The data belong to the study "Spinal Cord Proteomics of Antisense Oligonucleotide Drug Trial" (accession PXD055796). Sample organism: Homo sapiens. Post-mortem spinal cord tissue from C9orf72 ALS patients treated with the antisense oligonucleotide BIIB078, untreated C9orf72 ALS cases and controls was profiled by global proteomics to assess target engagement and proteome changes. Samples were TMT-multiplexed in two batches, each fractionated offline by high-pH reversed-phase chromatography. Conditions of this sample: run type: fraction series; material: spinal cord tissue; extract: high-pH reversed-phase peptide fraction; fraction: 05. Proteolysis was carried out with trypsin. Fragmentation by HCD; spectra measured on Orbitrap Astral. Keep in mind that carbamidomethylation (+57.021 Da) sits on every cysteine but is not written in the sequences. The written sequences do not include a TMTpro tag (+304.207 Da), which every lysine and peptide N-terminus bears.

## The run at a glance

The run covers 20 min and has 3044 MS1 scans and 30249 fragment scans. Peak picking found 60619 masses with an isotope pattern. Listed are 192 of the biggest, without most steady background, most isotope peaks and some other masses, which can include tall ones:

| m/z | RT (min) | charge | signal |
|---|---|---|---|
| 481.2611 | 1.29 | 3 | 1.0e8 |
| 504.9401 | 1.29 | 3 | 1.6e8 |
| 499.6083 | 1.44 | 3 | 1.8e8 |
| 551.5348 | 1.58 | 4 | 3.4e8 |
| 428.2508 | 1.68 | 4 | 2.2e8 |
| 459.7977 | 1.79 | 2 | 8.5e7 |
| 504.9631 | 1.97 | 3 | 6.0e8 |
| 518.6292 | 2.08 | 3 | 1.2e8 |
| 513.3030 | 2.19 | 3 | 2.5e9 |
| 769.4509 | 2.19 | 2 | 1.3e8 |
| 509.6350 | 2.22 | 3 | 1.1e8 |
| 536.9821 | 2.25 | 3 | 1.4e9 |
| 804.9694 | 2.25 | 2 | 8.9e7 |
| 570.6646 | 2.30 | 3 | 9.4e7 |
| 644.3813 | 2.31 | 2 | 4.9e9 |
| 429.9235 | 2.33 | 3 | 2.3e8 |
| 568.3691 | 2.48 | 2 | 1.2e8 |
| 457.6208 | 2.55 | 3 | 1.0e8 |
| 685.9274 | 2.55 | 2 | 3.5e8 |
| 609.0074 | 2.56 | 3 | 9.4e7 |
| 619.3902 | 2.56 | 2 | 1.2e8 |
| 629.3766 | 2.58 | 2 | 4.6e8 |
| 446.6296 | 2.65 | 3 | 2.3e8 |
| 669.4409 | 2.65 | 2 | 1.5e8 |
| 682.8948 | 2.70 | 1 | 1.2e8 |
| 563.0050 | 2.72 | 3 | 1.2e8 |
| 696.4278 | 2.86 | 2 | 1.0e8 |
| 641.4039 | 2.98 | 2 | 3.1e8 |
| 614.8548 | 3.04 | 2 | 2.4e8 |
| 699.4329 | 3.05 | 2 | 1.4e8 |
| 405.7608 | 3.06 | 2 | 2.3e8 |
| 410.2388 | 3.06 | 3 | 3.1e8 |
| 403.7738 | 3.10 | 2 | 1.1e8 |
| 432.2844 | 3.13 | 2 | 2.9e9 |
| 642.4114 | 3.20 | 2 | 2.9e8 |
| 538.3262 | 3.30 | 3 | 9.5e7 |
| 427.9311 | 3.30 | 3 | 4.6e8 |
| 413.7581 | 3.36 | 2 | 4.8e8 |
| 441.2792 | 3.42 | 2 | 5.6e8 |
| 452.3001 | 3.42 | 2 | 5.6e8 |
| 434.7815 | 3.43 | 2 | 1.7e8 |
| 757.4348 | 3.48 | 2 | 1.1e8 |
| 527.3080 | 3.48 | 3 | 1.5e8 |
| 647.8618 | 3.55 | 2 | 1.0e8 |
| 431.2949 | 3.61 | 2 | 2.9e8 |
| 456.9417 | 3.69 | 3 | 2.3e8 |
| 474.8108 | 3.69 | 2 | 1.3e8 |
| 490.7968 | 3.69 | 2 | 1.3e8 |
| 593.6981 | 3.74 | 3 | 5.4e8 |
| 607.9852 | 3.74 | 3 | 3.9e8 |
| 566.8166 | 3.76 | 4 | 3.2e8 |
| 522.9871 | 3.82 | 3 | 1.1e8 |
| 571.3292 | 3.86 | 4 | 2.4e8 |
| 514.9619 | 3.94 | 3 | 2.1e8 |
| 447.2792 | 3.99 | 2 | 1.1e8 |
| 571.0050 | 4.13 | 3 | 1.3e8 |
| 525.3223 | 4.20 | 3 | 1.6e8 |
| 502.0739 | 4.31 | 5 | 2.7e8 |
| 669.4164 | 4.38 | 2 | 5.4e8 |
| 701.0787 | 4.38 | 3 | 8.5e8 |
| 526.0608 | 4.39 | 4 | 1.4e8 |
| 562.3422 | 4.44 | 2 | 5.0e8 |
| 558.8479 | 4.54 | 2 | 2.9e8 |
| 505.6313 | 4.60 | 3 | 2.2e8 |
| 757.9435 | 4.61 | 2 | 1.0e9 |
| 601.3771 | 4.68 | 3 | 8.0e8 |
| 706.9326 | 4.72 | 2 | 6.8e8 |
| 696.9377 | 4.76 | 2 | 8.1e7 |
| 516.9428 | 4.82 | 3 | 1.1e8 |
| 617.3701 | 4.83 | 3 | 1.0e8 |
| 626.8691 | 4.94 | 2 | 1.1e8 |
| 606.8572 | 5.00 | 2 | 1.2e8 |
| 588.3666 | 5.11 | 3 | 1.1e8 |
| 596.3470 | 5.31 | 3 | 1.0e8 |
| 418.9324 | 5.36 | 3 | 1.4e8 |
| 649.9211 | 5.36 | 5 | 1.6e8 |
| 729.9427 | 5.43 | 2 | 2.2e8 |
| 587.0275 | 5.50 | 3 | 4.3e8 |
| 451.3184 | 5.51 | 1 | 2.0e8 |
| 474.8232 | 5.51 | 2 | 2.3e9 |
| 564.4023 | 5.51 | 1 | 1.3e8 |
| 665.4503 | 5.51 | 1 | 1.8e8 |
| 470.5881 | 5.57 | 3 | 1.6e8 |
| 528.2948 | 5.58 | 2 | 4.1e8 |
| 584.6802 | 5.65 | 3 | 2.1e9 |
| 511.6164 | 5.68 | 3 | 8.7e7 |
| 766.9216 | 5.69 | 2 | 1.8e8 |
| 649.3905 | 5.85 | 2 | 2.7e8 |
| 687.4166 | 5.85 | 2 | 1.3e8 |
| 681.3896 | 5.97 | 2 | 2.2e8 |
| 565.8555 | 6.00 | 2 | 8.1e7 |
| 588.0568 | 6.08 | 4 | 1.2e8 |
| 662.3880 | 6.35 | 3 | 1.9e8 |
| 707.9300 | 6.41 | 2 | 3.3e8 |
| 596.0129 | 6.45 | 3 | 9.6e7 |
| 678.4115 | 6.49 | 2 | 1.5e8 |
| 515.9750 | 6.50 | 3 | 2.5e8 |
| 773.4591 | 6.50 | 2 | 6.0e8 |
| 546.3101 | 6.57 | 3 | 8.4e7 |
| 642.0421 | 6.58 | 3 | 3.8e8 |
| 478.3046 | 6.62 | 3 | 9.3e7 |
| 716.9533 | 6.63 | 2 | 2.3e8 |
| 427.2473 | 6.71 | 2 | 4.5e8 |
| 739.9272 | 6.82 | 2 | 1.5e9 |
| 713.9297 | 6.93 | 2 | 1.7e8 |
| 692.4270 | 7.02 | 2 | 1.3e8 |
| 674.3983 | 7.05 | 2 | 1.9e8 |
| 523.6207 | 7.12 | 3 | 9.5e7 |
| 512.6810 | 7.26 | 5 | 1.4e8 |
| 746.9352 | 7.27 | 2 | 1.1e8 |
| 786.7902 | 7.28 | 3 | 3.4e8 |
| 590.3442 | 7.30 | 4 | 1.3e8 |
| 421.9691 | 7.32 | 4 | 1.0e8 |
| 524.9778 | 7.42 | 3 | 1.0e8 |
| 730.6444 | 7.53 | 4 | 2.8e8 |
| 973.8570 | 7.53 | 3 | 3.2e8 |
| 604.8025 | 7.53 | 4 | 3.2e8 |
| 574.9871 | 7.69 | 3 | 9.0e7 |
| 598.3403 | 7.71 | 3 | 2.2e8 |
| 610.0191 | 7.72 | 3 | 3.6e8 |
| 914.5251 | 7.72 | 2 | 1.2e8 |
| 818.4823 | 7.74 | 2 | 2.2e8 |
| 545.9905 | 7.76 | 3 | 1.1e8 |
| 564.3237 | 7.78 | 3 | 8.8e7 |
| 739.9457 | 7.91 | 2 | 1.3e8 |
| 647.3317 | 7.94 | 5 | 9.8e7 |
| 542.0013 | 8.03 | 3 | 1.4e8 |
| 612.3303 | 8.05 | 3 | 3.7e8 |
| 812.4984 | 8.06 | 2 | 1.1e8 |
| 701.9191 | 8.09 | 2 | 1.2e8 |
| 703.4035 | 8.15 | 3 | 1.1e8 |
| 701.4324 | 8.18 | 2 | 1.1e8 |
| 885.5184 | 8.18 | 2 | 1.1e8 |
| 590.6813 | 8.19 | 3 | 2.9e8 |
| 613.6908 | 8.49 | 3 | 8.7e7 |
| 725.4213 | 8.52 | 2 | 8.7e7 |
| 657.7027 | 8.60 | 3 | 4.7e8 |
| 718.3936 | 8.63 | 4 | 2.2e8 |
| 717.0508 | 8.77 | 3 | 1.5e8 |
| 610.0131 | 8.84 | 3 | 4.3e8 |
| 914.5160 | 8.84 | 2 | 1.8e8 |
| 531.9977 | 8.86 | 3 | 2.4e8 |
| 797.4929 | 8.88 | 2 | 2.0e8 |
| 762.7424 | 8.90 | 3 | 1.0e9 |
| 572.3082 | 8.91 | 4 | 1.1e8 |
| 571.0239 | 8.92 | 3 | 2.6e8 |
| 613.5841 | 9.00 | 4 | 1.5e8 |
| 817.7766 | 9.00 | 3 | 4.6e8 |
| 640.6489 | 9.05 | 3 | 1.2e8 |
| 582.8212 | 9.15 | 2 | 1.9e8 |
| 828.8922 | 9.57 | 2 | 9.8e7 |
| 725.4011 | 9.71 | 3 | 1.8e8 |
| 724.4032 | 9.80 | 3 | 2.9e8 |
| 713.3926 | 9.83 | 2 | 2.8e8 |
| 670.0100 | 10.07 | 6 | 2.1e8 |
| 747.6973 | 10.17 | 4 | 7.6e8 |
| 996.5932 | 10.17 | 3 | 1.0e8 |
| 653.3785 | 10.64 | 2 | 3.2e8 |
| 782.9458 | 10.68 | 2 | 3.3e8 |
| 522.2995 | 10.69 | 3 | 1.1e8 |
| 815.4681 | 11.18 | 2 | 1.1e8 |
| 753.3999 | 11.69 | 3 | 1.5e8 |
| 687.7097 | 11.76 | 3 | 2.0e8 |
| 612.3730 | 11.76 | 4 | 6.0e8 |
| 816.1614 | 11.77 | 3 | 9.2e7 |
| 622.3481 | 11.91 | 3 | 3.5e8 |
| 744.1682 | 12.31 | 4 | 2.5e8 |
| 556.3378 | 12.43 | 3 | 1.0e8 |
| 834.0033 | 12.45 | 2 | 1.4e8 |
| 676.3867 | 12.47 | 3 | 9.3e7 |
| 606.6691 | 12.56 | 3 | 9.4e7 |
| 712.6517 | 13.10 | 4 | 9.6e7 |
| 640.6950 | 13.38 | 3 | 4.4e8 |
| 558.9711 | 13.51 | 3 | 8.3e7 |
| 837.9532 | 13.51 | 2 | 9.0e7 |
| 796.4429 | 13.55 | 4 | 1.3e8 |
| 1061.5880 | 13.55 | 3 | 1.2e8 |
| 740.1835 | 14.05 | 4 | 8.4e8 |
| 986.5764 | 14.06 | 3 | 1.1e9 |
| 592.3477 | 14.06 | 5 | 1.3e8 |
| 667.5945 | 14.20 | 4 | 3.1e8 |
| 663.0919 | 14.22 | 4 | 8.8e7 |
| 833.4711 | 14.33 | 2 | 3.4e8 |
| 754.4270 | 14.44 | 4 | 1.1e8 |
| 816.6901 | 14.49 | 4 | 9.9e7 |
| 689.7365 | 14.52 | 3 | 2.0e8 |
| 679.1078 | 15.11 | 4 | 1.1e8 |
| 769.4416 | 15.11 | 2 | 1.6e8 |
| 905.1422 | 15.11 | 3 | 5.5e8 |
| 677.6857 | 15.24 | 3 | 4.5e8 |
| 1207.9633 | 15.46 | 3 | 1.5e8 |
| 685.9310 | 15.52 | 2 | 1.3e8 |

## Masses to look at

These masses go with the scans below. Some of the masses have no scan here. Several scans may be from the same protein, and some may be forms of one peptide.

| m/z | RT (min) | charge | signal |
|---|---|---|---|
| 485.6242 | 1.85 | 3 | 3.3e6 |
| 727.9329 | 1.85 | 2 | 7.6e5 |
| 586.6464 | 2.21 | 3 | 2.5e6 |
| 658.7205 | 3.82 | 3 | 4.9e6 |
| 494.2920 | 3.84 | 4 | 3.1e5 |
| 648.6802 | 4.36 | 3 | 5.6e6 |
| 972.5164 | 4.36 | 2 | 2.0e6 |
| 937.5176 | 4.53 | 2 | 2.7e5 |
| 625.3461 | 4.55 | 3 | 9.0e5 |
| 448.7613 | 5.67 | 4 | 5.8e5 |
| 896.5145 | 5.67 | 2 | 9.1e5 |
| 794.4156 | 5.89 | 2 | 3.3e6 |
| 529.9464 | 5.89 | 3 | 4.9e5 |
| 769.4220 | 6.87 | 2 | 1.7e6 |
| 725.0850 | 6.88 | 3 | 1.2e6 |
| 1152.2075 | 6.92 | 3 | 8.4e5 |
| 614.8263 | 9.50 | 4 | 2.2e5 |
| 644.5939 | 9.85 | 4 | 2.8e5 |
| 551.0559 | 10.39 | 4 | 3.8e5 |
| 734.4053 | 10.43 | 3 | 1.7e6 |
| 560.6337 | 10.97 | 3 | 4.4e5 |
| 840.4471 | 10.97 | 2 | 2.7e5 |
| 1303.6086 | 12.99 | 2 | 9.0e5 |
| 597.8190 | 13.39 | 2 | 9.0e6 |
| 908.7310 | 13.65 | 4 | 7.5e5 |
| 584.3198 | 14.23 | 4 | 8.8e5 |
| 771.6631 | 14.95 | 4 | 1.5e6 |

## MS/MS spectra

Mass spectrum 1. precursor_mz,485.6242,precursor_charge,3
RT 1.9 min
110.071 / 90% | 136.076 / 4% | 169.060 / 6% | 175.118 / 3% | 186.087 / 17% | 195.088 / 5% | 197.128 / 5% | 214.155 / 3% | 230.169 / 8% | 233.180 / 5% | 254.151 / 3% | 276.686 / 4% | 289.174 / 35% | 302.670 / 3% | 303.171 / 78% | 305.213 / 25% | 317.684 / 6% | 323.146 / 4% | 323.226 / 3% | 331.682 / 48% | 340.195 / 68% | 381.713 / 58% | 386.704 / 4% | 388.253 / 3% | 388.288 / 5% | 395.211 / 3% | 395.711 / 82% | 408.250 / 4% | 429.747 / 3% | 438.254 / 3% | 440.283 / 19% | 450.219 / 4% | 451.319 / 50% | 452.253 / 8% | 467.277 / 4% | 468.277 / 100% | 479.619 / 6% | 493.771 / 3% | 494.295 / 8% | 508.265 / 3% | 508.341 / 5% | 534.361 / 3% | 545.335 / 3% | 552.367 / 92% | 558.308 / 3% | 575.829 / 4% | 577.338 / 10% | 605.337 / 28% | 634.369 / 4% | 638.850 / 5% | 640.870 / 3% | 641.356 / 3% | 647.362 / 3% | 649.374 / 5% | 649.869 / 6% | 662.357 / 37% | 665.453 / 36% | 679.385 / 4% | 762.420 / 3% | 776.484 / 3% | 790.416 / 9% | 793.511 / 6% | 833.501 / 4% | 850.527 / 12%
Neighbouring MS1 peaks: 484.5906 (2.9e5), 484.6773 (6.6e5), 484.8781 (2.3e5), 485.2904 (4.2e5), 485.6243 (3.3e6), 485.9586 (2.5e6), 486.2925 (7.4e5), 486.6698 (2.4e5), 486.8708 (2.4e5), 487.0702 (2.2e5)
Assignments: 451.319 y1; 552.367 y2; 276.686 y2++; 665.453 y3; 793.511 y4; 850.527 y5; 494.295 y6++; 468.277 b1; 605.337 b2; 303.171 b2++; 662.357 b3; 331.682 b3++; 790.416 b4; 395.711 b4++; 452.253 b5++; 534.361 y2-H2O; 776.484 y4-NH3; 388.253 y4-H2O++; 833.501 y5-NH3; 386.704 b4-H2O++; 493.771 b6-H2O++; 440.283 a1; 577.338 a2; 762.420 a4; 479.619 prec-H2O+++; 186.087 internal GQ; 195.088 internal HG; 323.146 internal HGQ; 110.071 immonium H; 136.076 immonium Y; 305.213 tag ion
Leading candidate: YHGQLTK
Probability: 0.99
Protein: Carnitine O-palmitoyltransferase 2, mitochondrial (CPT2, P23786)

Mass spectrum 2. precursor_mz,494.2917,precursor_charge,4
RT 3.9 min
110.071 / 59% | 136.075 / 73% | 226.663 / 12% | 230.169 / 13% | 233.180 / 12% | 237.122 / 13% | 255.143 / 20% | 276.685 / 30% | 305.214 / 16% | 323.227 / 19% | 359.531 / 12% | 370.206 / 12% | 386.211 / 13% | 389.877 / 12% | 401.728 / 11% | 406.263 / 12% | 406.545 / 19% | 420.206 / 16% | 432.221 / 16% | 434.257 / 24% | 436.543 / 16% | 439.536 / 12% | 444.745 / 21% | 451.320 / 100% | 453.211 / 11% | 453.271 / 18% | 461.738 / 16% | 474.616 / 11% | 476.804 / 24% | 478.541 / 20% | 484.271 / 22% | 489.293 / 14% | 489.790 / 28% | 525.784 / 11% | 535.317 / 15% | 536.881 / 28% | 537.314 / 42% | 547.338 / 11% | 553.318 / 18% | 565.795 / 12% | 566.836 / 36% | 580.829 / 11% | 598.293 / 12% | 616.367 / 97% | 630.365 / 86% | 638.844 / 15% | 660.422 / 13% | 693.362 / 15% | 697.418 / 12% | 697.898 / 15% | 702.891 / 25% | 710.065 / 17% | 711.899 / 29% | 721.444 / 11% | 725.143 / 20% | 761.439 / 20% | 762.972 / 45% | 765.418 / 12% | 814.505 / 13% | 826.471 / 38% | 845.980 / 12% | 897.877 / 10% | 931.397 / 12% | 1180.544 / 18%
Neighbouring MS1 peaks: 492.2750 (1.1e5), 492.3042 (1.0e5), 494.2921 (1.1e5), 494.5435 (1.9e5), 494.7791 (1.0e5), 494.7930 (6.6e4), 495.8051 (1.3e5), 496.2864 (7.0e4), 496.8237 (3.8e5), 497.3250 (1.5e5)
Assignments: 451.320 y1; 276.685 y2++; 814.505 y4; 535.317 y7++; 406.263 b1; 453.271 b5++; 537.314 b7++; 580.829 b8++; 630.365 b9++; 711.899 b10++; 697.418 y3-H2O; 702.891 b10-H2O++; 489.790 prec-H2O++++; 136.075 immonium Y; 305.214 tag ion
Leading candidate: TETIRPASVYTK
Probability: 0.99
Protein: Carnitine O-palmitoyltransferase 2, mitochondrial (CPT2, P23786)

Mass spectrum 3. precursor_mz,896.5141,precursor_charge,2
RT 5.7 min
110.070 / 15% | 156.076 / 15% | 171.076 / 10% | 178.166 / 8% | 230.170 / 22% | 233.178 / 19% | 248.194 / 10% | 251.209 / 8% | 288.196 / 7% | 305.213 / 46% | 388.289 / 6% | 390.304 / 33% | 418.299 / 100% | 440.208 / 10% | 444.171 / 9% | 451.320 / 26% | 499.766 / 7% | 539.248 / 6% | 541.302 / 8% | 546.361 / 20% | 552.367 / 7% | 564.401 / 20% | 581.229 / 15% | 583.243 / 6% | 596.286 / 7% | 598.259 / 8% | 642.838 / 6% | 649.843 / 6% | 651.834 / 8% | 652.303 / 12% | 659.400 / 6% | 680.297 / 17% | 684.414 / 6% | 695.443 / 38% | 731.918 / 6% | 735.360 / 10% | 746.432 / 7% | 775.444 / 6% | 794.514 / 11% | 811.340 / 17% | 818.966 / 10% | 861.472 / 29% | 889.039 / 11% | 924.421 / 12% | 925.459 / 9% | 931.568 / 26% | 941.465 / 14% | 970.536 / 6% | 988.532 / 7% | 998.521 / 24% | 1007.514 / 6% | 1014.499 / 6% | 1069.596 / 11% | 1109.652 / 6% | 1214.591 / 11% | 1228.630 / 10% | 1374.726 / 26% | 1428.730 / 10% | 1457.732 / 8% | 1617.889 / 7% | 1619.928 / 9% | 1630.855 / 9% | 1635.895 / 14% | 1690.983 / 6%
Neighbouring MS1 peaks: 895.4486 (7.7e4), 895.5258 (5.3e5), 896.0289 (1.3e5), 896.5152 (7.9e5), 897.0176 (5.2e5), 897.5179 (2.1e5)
Assignments: 451.320 y1; 564.401 y2; 695.443 y3; 794.514 y4; 931.568 y5; 1374.726 y10; 418.299 b1; 659.400 b4; 746.432 b5; 861.472 b6; 998.521 b7; 499.766 b7++; 1228.630 b9; 390.304 a1; 444.171 internal PSGSD; 581.229 internal PSGSDH; 110.070 immonium H; 305.213 tag ion
Leading candidate: LPSGSDHVMLK
Probability: 0.99
Protein: Neural cell adhesion molecule 1 (NCAM1, P13591)

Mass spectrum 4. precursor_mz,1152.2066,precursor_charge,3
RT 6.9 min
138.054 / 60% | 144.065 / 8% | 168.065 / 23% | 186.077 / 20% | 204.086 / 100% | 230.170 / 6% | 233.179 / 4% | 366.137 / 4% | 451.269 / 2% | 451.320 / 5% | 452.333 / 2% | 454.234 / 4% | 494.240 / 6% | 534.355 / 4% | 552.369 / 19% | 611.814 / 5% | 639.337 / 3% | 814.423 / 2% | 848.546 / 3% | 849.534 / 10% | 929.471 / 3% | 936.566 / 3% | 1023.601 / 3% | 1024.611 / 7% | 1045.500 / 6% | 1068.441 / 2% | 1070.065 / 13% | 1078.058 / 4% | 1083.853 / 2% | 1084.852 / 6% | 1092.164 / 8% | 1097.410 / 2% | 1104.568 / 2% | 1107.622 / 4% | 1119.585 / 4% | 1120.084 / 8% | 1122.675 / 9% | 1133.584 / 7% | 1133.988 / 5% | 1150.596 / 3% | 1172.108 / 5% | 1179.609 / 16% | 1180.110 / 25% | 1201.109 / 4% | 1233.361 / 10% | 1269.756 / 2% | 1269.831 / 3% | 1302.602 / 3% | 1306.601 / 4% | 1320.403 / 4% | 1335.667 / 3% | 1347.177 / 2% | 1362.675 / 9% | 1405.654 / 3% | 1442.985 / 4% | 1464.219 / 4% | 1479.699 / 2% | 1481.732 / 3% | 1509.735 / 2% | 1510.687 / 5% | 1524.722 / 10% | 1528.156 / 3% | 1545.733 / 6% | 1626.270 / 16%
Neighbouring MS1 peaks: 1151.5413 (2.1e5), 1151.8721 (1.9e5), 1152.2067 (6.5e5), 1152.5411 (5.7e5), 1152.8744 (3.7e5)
Assignments: 451.320 y1; 552.369 y2; 849.534 y5; 936.566 y6; 1023.601 y7; 1122.675 y8; 1269.756 y9; 639.337 b3; 1306.601 b9; 534.355 y2-H2O; 138.054 HexNAc fragment oxonium; 144.065 HexNAc fragment oxonium; 168.065 HexNAc-2H2O oxonium; 186.077 HexNAc-H2O oxonium; 204.086 HexNAc oxonium; 366.137 HexHexNAc oxonium; 1078.058 Y0++; 1179.609 Y1++; 1024.611 y7 13C; 1180.110 Y1++ 13C
Leading candidate: GN(+1298.48)YSCFVSSPSITK isolated at M+1
Probability: 0.90
Protein: Contactin-1 (CNTN1, Q12860)

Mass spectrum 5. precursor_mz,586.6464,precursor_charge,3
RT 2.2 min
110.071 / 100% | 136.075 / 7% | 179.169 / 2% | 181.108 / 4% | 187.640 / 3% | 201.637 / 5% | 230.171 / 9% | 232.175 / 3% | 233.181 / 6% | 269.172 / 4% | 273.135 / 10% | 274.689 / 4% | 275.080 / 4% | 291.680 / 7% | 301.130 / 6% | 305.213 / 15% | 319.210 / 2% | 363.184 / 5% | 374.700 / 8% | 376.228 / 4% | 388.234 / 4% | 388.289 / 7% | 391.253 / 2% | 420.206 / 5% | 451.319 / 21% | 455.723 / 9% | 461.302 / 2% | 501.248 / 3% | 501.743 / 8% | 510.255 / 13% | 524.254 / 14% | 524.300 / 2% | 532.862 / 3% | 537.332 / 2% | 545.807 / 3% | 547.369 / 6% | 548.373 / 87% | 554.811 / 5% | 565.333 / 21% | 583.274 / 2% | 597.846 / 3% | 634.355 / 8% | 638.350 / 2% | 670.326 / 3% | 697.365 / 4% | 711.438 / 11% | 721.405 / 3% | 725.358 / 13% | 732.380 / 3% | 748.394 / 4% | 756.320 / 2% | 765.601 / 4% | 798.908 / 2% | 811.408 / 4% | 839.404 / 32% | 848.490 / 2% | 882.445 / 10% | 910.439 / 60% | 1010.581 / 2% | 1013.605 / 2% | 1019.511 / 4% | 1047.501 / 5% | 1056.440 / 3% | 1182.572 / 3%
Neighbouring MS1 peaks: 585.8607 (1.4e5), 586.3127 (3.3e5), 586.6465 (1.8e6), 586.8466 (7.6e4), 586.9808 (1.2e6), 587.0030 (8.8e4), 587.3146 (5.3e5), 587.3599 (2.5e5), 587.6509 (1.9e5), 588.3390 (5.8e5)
Assignments: 451.319 y1; 548.373 y2; 274.689 y2++; 711.438 y3; 848.490 y4; 565.333 b2; 725.358 b3; 839.404 b4; 910.439 b5; 1047.501 b6; 524.254 b6++; 670.326 y8-NH3++; 537.332 a2; 697.365 a3; 811.408 a4; 882.445 a5; 1019.511 a6; 273.135 internal HY-CO; 275.080 internal CN; 301.130 internal HY; 110.071 immonium H; 136.075 immonium Y; 305.213 tag ion
Leading candidate: PYCNAHYPK
Probability: 0.99
Protein: Isoform 2 of Nebulette (NEBL, O76041-2) (or a close relative)

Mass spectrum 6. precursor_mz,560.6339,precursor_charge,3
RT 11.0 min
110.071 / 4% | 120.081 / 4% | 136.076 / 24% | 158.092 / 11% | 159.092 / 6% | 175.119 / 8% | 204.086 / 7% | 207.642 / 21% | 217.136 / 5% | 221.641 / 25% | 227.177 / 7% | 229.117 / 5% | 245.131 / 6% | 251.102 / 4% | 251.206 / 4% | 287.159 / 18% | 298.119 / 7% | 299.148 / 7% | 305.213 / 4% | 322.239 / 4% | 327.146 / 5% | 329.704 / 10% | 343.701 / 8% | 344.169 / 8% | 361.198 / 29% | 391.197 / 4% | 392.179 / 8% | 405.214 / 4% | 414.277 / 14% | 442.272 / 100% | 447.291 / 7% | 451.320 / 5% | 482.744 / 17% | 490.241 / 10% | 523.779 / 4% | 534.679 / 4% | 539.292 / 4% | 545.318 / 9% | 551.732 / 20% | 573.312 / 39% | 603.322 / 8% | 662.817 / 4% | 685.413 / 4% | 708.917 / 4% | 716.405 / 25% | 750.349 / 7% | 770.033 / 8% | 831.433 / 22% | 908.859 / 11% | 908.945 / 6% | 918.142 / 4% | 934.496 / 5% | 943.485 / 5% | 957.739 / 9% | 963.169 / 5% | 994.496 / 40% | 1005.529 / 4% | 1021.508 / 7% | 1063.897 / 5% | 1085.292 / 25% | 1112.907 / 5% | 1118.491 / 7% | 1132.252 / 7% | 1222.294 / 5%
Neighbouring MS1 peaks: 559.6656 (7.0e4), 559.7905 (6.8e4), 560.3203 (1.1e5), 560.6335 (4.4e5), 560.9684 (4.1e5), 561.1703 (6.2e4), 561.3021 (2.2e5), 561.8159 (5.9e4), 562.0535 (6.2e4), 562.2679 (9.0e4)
Assignments: 175.119 y1; 361.198 y2; 490.241 y3; 603.322 y4; 716.405 y5; 831.433 y6; 994.496 y7; 442.272 b1; 221.641 b1++; 573.312 b2; 287.159 b2++; 343.701 b3++; 482.744 b5++; 539.292 b6++; 158.092 y1-NH3; 344.169 y2-NH3; 414.277 a1; 545.318 a2; 217.136 internal MI-CO; 229.117 internal DL; 245.131 internal MI; 392.179 internal IYD; 110.071 immonium H; 136.076 immonium Y; 159.092 immonium W; 305.213 tag ion
Leading candidate: HMIYDLIEWR
Probability: 0.99
Protein: Dedicator of cytokinesis protein 1 (DOCK1, Q14185)

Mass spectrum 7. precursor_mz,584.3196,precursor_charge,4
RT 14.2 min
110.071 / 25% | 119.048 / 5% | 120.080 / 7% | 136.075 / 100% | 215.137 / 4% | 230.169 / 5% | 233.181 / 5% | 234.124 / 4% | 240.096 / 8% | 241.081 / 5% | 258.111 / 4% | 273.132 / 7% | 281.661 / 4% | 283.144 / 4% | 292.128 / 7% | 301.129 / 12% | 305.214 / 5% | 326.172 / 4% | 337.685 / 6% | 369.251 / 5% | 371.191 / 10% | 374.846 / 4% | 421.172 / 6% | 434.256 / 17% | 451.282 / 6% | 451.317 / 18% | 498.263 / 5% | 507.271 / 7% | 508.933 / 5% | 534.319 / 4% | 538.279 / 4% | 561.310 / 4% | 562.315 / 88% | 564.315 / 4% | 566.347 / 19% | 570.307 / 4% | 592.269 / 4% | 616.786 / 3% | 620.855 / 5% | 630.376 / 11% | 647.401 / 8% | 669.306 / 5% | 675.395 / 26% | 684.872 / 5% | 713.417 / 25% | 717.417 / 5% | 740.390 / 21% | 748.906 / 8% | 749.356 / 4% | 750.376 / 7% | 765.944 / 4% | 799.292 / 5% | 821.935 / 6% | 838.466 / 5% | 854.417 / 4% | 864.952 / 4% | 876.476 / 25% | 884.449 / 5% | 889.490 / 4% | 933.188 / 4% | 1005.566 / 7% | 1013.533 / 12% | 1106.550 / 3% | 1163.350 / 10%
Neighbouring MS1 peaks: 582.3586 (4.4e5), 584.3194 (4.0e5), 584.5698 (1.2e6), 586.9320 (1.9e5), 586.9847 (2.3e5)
Assignments: 451.317 y1; 566.347 y2; 713.417 y3; 876.476 y4; 1013.533 y5; 507.271 y5++; 684.872 y8++; 748.906 y9++; 434.256 b1; 562.315 b2; 675.395 b3; 838.466 b4; 498.263 y5-H2O++; 740.390 y9-NH3++; 821.935 y10-NH3++; 534.319 a2; 647.401 a3; 273.132 internal HY-CO; 292.128 internal YQ; 301.129 internal HY; 371.191 internal QEI; 421.172 internal YQE; 110.071 immonium H; 120.080 immonium F; 136.075 immonium Y; 305.214 tag ion
Leading candidate: EQLYQEIIHYFDK
Probability: 0.99
Protein: Dedicator of cytokinesis protein 1 (DOCK1, Q14185)

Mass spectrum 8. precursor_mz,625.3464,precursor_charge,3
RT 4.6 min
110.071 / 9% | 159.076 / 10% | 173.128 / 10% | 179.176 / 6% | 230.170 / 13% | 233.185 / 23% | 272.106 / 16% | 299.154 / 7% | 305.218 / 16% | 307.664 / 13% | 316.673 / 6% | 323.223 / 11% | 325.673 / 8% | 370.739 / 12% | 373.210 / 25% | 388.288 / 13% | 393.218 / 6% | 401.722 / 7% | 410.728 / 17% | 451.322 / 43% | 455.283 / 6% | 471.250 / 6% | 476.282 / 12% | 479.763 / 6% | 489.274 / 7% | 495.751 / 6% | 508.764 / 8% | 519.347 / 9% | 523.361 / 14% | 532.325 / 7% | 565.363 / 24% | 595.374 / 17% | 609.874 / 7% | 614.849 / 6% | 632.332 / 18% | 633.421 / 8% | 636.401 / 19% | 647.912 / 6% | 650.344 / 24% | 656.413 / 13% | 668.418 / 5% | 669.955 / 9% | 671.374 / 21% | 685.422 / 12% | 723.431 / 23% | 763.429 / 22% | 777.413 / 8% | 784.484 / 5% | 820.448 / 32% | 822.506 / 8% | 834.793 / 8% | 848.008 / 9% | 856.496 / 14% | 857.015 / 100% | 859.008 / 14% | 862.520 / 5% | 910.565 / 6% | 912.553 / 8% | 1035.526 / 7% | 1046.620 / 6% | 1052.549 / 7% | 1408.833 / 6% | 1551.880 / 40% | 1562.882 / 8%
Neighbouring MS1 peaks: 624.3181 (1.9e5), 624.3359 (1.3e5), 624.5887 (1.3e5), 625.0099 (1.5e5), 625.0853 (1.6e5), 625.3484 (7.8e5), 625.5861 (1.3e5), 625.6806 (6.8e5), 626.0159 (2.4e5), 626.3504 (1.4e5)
Assignments: 451.322 y1; 565.363 y2; 636.401 y3; 723.431 y4; 822.506 y5; 476.282 b2; 650.344 b4; 763.429 b5; 820.448 b6; 1052.549 b8; 632.332 b4-H2O; 1035.526 b8-NH3
Leading candidate: GNSSLGMTVSANK
Probability: 0.99
Protein: Multiple PDZ domain protein (MPDZ, O75970)

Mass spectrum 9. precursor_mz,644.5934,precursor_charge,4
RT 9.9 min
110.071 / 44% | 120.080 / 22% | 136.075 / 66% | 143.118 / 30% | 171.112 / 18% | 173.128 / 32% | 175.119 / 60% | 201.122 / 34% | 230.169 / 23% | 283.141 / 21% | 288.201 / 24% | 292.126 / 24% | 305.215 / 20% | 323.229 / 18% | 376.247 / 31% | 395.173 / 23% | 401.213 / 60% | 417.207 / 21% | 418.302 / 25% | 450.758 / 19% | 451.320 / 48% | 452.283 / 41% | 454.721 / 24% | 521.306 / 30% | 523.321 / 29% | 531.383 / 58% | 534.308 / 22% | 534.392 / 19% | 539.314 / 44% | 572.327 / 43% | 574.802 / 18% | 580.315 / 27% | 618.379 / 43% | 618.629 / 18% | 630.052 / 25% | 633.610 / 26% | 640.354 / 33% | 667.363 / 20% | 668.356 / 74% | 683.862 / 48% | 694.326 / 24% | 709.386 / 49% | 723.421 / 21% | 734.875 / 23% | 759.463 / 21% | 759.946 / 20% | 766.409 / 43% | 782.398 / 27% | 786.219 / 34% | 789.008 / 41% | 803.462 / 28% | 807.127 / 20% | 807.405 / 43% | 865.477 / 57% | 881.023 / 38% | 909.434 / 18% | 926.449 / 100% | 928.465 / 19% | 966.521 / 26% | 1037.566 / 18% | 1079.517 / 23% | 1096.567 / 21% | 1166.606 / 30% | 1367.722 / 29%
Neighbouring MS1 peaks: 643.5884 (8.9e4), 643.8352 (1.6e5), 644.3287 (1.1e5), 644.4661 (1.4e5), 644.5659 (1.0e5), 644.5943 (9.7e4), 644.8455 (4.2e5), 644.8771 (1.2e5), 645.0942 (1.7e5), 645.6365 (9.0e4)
Assignments: 175.119 y1; 288.201 y2; 572.327 y4; 709.386 y5; 766.409 y6; 865.477 y7; 966.521 y8; 1037.566 y9; 1166.606 y10; 640.354 y11++; 683.862 y12++; 452.283 b1; 539.314 b2; 668.356 b3; 782.398 b4; 926.449 b6; 1096.567 b8; 574.802 y10-H2O++; 521.306 b2-H2O; 909.434 b6-NH3; 1079.517 b8-NH3; 143.118 internal GL-CO; 171.112 internal GL; 173.128 internal IS-CO; 201.122 internal IS; 110.071 immonium H; 120.080 immonium F; 305.215 tag ion
Leading candidate: FSENSGLGISLEATVGHHFIR
Probability: 0.99
Protein: Multiple PDZ domain protein (MPDZ, O75970)

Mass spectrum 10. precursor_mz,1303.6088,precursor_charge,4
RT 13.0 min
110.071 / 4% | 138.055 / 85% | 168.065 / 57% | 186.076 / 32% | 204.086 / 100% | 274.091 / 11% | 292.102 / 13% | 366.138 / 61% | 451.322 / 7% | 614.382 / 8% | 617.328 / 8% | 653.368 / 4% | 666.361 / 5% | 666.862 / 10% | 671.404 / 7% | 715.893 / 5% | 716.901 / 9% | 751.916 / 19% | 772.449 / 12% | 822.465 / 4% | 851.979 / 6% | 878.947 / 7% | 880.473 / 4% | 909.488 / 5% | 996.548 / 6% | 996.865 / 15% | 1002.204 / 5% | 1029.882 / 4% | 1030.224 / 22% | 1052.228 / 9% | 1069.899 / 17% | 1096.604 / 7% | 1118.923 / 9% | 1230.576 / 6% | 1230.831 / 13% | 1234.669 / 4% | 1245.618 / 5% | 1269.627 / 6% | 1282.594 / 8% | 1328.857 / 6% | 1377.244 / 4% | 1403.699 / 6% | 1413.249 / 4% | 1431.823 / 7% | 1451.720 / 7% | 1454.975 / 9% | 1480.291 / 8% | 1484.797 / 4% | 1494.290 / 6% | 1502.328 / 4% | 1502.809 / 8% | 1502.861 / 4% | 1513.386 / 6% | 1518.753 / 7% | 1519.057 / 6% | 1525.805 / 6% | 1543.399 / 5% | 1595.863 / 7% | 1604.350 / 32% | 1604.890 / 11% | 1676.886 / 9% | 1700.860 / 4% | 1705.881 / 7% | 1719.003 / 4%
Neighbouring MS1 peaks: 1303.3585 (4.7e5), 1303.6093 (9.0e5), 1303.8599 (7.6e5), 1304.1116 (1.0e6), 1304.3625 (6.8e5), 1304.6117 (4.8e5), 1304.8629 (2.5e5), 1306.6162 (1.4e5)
Assignments: 451.322 y1; 614.382 y2; 671.404 y3; 772.449 y4; 1096.604 b6; 617.328 b7++; 666.862 b8++; 1431.823 b9; 1502.809 b10; 751.916 b10++; 851.979 b12++; 1484.797 b10-H2O; 138.055 HexNAc fragment oxonium; 168.065 HexNAc-2H2O oxonium; 186.076 HexNAc-H2O oxonium; 204.086 HexNAc oxonium; 274.091 NeuAc-H2O oxonium; 292.102 NeuAc oxonium; 366.138 HexHexNAc oxonium; 1002.204 Y0+++; 1069.899 Y1+++; 1245.618 Y4+++; 1604.350 Y1++; 1705.881 Y2++; 110.071 immonium H
Leading candidate: YIITWDHVVALSN(+2204.77)ESTVTGYK isolated at M+2
Probability: 0.90
Protein: Contactin-1 (CNTN1, Q12860)

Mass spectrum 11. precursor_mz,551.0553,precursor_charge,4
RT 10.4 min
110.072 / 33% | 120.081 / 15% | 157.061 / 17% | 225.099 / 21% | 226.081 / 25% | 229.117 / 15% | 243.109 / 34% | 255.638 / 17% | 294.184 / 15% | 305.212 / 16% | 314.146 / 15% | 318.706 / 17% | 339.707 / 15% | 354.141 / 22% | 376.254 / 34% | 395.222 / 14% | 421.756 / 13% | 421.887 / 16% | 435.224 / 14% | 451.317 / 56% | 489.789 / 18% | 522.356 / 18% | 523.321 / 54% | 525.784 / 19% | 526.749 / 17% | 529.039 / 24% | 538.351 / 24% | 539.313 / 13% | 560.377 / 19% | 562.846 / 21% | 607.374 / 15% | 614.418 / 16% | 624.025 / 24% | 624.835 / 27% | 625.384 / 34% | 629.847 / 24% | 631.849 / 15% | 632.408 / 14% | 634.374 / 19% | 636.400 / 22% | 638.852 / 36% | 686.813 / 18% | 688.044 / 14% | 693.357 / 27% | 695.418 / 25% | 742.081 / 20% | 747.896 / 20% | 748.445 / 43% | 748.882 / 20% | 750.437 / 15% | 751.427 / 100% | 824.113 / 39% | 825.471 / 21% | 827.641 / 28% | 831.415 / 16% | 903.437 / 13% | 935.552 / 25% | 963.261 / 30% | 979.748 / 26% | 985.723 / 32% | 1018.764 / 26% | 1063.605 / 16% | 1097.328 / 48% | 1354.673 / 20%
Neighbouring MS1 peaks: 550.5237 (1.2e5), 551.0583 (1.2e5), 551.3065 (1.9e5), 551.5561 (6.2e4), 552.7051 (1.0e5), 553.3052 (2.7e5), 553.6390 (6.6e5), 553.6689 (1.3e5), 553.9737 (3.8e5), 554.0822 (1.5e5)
Assignments: 451.317 y1; 538.351 y2; 625.384 y3; 825.471 y5; 376.254 b1; 523.321 b2; 636.400 b3; 751.427 b4; 935.552 b6; 1063.605 b7; 607.374 y3-H2O; 339.707 y4-H2O++; 624.835 y9-H2O++; 314.146 internal NQA; 120.081 immonium F; 305.212 tag ion
Leading candidate: AFLDALQNQAEASSK
Probability: 0.99
Protein: Heat shock protein 75 kDa, mitochondrial (TRAP1, Q12931)

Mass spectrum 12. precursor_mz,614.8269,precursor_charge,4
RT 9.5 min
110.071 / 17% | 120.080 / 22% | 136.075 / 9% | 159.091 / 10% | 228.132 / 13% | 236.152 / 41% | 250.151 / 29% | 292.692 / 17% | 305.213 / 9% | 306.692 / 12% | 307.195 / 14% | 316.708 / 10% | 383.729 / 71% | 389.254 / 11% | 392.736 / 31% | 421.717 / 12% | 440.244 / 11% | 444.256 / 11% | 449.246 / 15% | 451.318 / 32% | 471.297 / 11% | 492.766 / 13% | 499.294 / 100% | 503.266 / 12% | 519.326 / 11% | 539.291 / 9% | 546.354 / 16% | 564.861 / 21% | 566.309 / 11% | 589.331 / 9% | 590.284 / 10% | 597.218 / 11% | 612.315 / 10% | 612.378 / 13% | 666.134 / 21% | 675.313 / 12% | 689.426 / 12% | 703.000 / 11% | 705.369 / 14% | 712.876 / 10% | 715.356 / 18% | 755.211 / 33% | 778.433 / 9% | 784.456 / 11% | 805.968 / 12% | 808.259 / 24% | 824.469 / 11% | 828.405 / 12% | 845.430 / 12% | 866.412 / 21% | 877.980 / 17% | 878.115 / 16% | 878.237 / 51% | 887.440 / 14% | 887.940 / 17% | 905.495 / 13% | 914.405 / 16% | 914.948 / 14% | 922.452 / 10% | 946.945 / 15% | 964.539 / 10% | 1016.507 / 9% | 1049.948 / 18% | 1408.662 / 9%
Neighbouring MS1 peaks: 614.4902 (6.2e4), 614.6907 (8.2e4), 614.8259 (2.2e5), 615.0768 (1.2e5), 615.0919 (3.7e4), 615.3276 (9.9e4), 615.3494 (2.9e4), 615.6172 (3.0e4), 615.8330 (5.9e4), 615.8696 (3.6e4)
Assignments: -
Leading candidate: unassigned

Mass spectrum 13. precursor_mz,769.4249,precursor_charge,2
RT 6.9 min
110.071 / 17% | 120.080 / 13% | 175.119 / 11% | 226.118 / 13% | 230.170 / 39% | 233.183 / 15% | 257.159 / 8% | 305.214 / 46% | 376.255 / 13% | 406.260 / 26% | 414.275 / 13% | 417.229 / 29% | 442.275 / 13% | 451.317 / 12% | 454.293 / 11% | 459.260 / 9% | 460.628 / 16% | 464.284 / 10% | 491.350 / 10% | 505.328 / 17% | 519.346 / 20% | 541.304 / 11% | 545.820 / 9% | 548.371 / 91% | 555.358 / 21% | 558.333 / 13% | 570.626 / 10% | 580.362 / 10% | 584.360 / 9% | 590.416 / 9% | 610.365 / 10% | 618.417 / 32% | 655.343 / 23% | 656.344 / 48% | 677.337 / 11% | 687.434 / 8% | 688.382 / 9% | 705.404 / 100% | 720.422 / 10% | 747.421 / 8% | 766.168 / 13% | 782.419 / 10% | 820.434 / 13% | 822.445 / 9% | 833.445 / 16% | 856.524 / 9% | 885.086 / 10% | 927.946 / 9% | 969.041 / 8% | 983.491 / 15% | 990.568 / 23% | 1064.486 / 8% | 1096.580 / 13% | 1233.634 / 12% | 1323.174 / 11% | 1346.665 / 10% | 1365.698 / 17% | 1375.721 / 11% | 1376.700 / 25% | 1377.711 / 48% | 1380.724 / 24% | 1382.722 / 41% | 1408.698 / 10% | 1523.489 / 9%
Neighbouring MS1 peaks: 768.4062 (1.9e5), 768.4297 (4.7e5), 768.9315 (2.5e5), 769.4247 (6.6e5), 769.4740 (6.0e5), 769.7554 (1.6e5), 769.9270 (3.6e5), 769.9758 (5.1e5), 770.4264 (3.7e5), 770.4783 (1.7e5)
Assignments: 175.119 y1; 459.260 y4; 558.333 y5; 705.404 y6; 820.434 y7; 983.491 y8; 1096.580 y9; 442.275 b1; 555.358 b2; 833.445 b4; 541.304 y5-NH3; 688.382 y6-NH3; 1233.634 b8-NH3; 414.275 a1; 110.071 immonium H; 120.080 immonium F; 305.214 tag ion
Leading candidate: HLYDFVGNIR
Probability: 0.99
Protein: Phospholipid-transporting ATPase IA (ATP8A1, Q9Y2Q0)

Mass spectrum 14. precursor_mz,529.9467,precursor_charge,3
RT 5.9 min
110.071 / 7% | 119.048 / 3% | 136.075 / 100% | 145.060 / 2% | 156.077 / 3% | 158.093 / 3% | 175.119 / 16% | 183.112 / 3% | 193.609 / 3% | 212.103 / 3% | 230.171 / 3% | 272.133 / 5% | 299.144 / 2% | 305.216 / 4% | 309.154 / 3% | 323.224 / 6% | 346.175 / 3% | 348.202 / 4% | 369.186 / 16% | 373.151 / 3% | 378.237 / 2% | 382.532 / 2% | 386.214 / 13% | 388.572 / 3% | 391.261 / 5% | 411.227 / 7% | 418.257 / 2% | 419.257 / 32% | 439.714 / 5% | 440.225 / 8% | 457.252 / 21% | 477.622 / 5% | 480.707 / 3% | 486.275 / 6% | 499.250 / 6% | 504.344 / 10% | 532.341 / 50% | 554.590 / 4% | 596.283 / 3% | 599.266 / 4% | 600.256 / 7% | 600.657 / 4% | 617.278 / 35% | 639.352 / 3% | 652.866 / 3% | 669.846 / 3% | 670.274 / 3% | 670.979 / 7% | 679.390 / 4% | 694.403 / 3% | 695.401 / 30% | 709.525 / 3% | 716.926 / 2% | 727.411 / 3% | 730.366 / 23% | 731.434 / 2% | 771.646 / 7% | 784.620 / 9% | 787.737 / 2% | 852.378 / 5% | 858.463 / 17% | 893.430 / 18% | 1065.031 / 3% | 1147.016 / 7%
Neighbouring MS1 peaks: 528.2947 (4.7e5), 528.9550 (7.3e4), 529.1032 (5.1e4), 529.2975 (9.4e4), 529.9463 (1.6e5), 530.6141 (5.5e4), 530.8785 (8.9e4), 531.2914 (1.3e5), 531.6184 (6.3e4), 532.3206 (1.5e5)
Assignments: 175.119 y1; 386.214 y3; 193.609 y3++; 457.252 y4; 617.278 y5; 730.366 y6; 893.430 y7; 419.257 b1; 532.341 b2; 695.401 b3; 858.463 b4; 158.093 y1-NH3; 272.133 y2-NH3; 369.186 y3-NH3; 440.225 y4-NH3; 600.256 y5-NH3; 391.261 a1; 504.344 a2; 212.103 internal PN; 136.075 immonium Y; 305.216 tag ion
Leading candidate: NIYYLCAPNR
Probability: 0.99
Protein: Heat shock protein 75 kDa, mitochondrial (TRAP1, Q12931)

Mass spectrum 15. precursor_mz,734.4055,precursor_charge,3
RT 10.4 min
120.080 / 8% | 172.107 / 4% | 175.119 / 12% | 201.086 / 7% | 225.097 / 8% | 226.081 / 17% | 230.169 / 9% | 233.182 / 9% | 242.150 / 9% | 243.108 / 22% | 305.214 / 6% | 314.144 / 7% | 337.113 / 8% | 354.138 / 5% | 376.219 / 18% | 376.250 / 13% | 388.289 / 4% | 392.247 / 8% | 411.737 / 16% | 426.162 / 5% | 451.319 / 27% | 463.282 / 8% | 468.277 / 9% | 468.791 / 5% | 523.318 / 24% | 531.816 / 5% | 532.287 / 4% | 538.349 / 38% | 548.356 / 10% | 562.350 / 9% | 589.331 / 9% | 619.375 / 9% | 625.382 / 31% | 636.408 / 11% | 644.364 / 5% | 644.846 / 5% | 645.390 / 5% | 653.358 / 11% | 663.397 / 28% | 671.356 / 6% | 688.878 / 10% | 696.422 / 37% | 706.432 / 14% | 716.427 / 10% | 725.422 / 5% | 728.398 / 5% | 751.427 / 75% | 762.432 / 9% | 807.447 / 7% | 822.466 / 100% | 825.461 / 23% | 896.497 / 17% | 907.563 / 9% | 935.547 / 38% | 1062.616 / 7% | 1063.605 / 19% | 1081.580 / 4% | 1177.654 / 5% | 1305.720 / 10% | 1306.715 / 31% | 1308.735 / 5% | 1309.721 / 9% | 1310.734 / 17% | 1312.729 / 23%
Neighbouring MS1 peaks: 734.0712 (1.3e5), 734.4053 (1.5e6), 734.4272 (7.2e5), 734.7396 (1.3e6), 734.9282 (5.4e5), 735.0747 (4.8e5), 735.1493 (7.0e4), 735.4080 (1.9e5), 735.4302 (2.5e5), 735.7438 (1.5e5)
Same neutral mass as scan 11, at another charge and at about the same time. Shared peaks include that scan's b3, b4, b6, b7, y1, y2, y3 and y5.
Assignments: 451.319 y1; 538.349 y2; 625.382 y3; 696.422 y4; 825.461 y5; 896.497 y6; 376.250 b1; 523.318 b2; 636.408 b3; 751.427 b4; 822.466 b5; 935.547 b6; 1063.605 b7; 1177.654 b8; 1305.720 b9; 807.447 y5-H2O; 728.398 prec-H2O+++; 201.086 internal AE; 242.150 internal LQ; 243.108 internal QN; 314.144 internal NQA; 120.080 immonium F; 305.214 tag ion
Leading candidate: AFLDALQNQAEASSK
Probability: 0.99
Protein: Heat shock protein 75 kDa, mitochondrial (TRAP1, Q12931)

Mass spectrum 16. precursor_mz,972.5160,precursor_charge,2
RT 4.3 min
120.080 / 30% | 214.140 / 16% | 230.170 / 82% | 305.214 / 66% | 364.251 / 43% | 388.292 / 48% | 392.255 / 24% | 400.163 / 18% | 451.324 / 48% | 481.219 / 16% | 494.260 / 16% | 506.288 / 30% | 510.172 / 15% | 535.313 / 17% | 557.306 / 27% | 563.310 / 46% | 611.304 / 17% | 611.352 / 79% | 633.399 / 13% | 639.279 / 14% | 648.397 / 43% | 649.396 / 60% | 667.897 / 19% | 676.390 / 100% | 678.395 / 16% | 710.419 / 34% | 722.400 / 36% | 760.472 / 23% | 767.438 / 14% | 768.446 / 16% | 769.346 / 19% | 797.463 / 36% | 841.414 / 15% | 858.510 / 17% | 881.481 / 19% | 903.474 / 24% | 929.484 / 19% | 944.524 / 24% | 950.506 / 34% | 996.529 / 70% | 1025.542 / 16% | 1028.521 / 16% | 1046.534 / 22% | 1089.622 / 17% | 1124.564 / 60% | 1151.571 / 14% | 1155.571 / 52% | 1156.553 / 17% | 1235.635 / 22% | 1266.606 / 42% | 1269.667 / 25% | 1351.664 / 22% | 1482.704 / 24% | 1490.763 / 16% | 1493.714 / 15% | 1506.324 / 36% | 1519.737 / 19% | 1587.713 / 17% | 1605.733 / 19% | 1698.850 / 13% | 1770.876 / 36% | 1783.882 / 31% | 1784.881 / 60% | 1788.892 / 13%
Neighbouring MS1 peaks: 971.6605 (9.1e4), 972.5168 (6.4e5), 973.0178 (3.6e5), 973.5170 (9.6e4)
Assignments: 451.324 y1; 611.352 y2; 710.419 y3; 767.438 y4; 881.481 y5; 1155.571 y8; 506.288 b2; 563.310 b3; 676.390 b4; 1493.714 b12; 1046.534 b8-NH3; 364.251 a1; 535.313 a3; 648.397 a4; 305.214 tag ion
Leading candidate: SNGLICGGNGVCK
Probability: 0.99
Protein: Integrin beta-1 (ITGB1, P05556)

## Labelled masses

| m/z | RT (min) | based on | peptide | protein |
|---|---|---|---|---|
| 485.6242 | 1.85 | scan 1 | YHGQLTK | CPT2 |
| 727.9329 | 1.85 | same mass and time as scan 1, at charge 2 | YHGQLTK | CPT2 |
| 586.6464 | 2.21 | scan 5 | PYCNAHYPK | NEBL (or a close relative) |
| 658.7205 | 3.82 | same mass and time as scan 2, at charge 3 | TETIRPASVYTK | CPT2 |
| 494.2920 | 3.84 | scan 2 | TETIRPASVYTK | CPT2 |
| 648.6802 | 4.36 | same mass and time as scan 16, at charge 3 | SNGLICGGNGVCK | ITGB1 |
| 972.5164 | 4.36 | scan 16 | SNGLICGGNGVCK | ITGB1 |
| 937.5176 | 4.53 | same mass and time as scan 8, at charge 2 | GNSSLGMTVSANK | MPDZ |
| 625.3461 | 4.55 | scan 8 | GNSSLGMTVSANK | MPDZ |
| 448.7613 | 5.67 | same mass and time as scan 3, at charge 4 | LPSGSDHVMLK | NCAM1 |
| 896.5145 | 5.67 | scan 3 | LPSGSDHVMLK | NCAM1 |
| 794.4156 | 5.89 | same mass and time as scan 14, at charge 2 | NIYYLCAPNR | TRAP1 |
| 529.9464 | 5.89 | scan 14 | NIYYLCAPNR | TRAP1 |
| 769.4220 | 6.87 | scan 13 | HLYDFVGNIR | ATP8A1 |
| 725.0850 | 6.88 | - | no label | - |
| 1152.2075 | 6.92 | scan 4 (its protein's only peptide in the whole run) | GN(+1298.48)YSCFVSSPSITK isolated at M+1 | CNTN1 (rests on one peptide) |
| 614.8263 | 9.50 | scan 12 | no label | - |
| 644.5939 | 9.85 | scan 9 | FSENSGLGISLEATVGHHFIR | MPDZ |
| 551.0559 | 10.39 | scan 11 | AFLDALQNQAEASSK | TRAP1 |
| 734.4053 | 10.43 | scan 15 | AFLDALQNQAEASSK | TRAP1 |
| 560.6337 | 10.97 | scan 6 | HMIYDLIEWR | DOCK1 |
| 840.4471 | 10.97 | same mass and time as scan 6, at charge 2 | HMIYDLIEWR | DOCK1 |
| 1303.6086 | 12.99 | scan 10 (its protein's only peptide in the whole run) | YIITWDHVVALSN(+2204.77)ESTVTGYK isolated at M+2 | CNTN1 (rests on one peptide) |
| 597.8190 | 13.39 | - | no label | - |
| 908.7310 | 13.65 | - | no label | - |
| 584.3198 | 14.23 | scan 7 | EQLYQEIIHYFDK | DOCK1 |
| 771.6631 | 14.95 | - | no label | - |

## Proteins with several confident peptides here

- Scans 1 and 2: 2 peptides of Carnitine O-palmitoyltransferase 2, mitochondrial (CPT2, P23786). These scans cover residues 499-510 and 538-544 of its 658 residues.
- Scans 4 and 10: 2 peptides of Contactin-1 (CNTN1, Q12860). These scans cover residues 207-220 and 921-941 of its 1018 residues.
- Scans 6 and 7: 2 peptides of Dedicator of cytokinesis protein 1 (DOCK1, Q14185). These scans cover residues 120-129 and 1274-1286 of its 1865 residues.
- Scans 8 and 9: 2 peptides of Multiple PDZ domain protein (MPDZ, O75970). These scans cover residues 559-579 and 1014-1026 of its 2070 residues.
- Scans 11, 14 and 15: 2 peptides of Heat shock protein 75 kDa, mitochondrial (TRAP1, Q12931). These scans cover residues 182-196 and 496-505 of its 704 residues.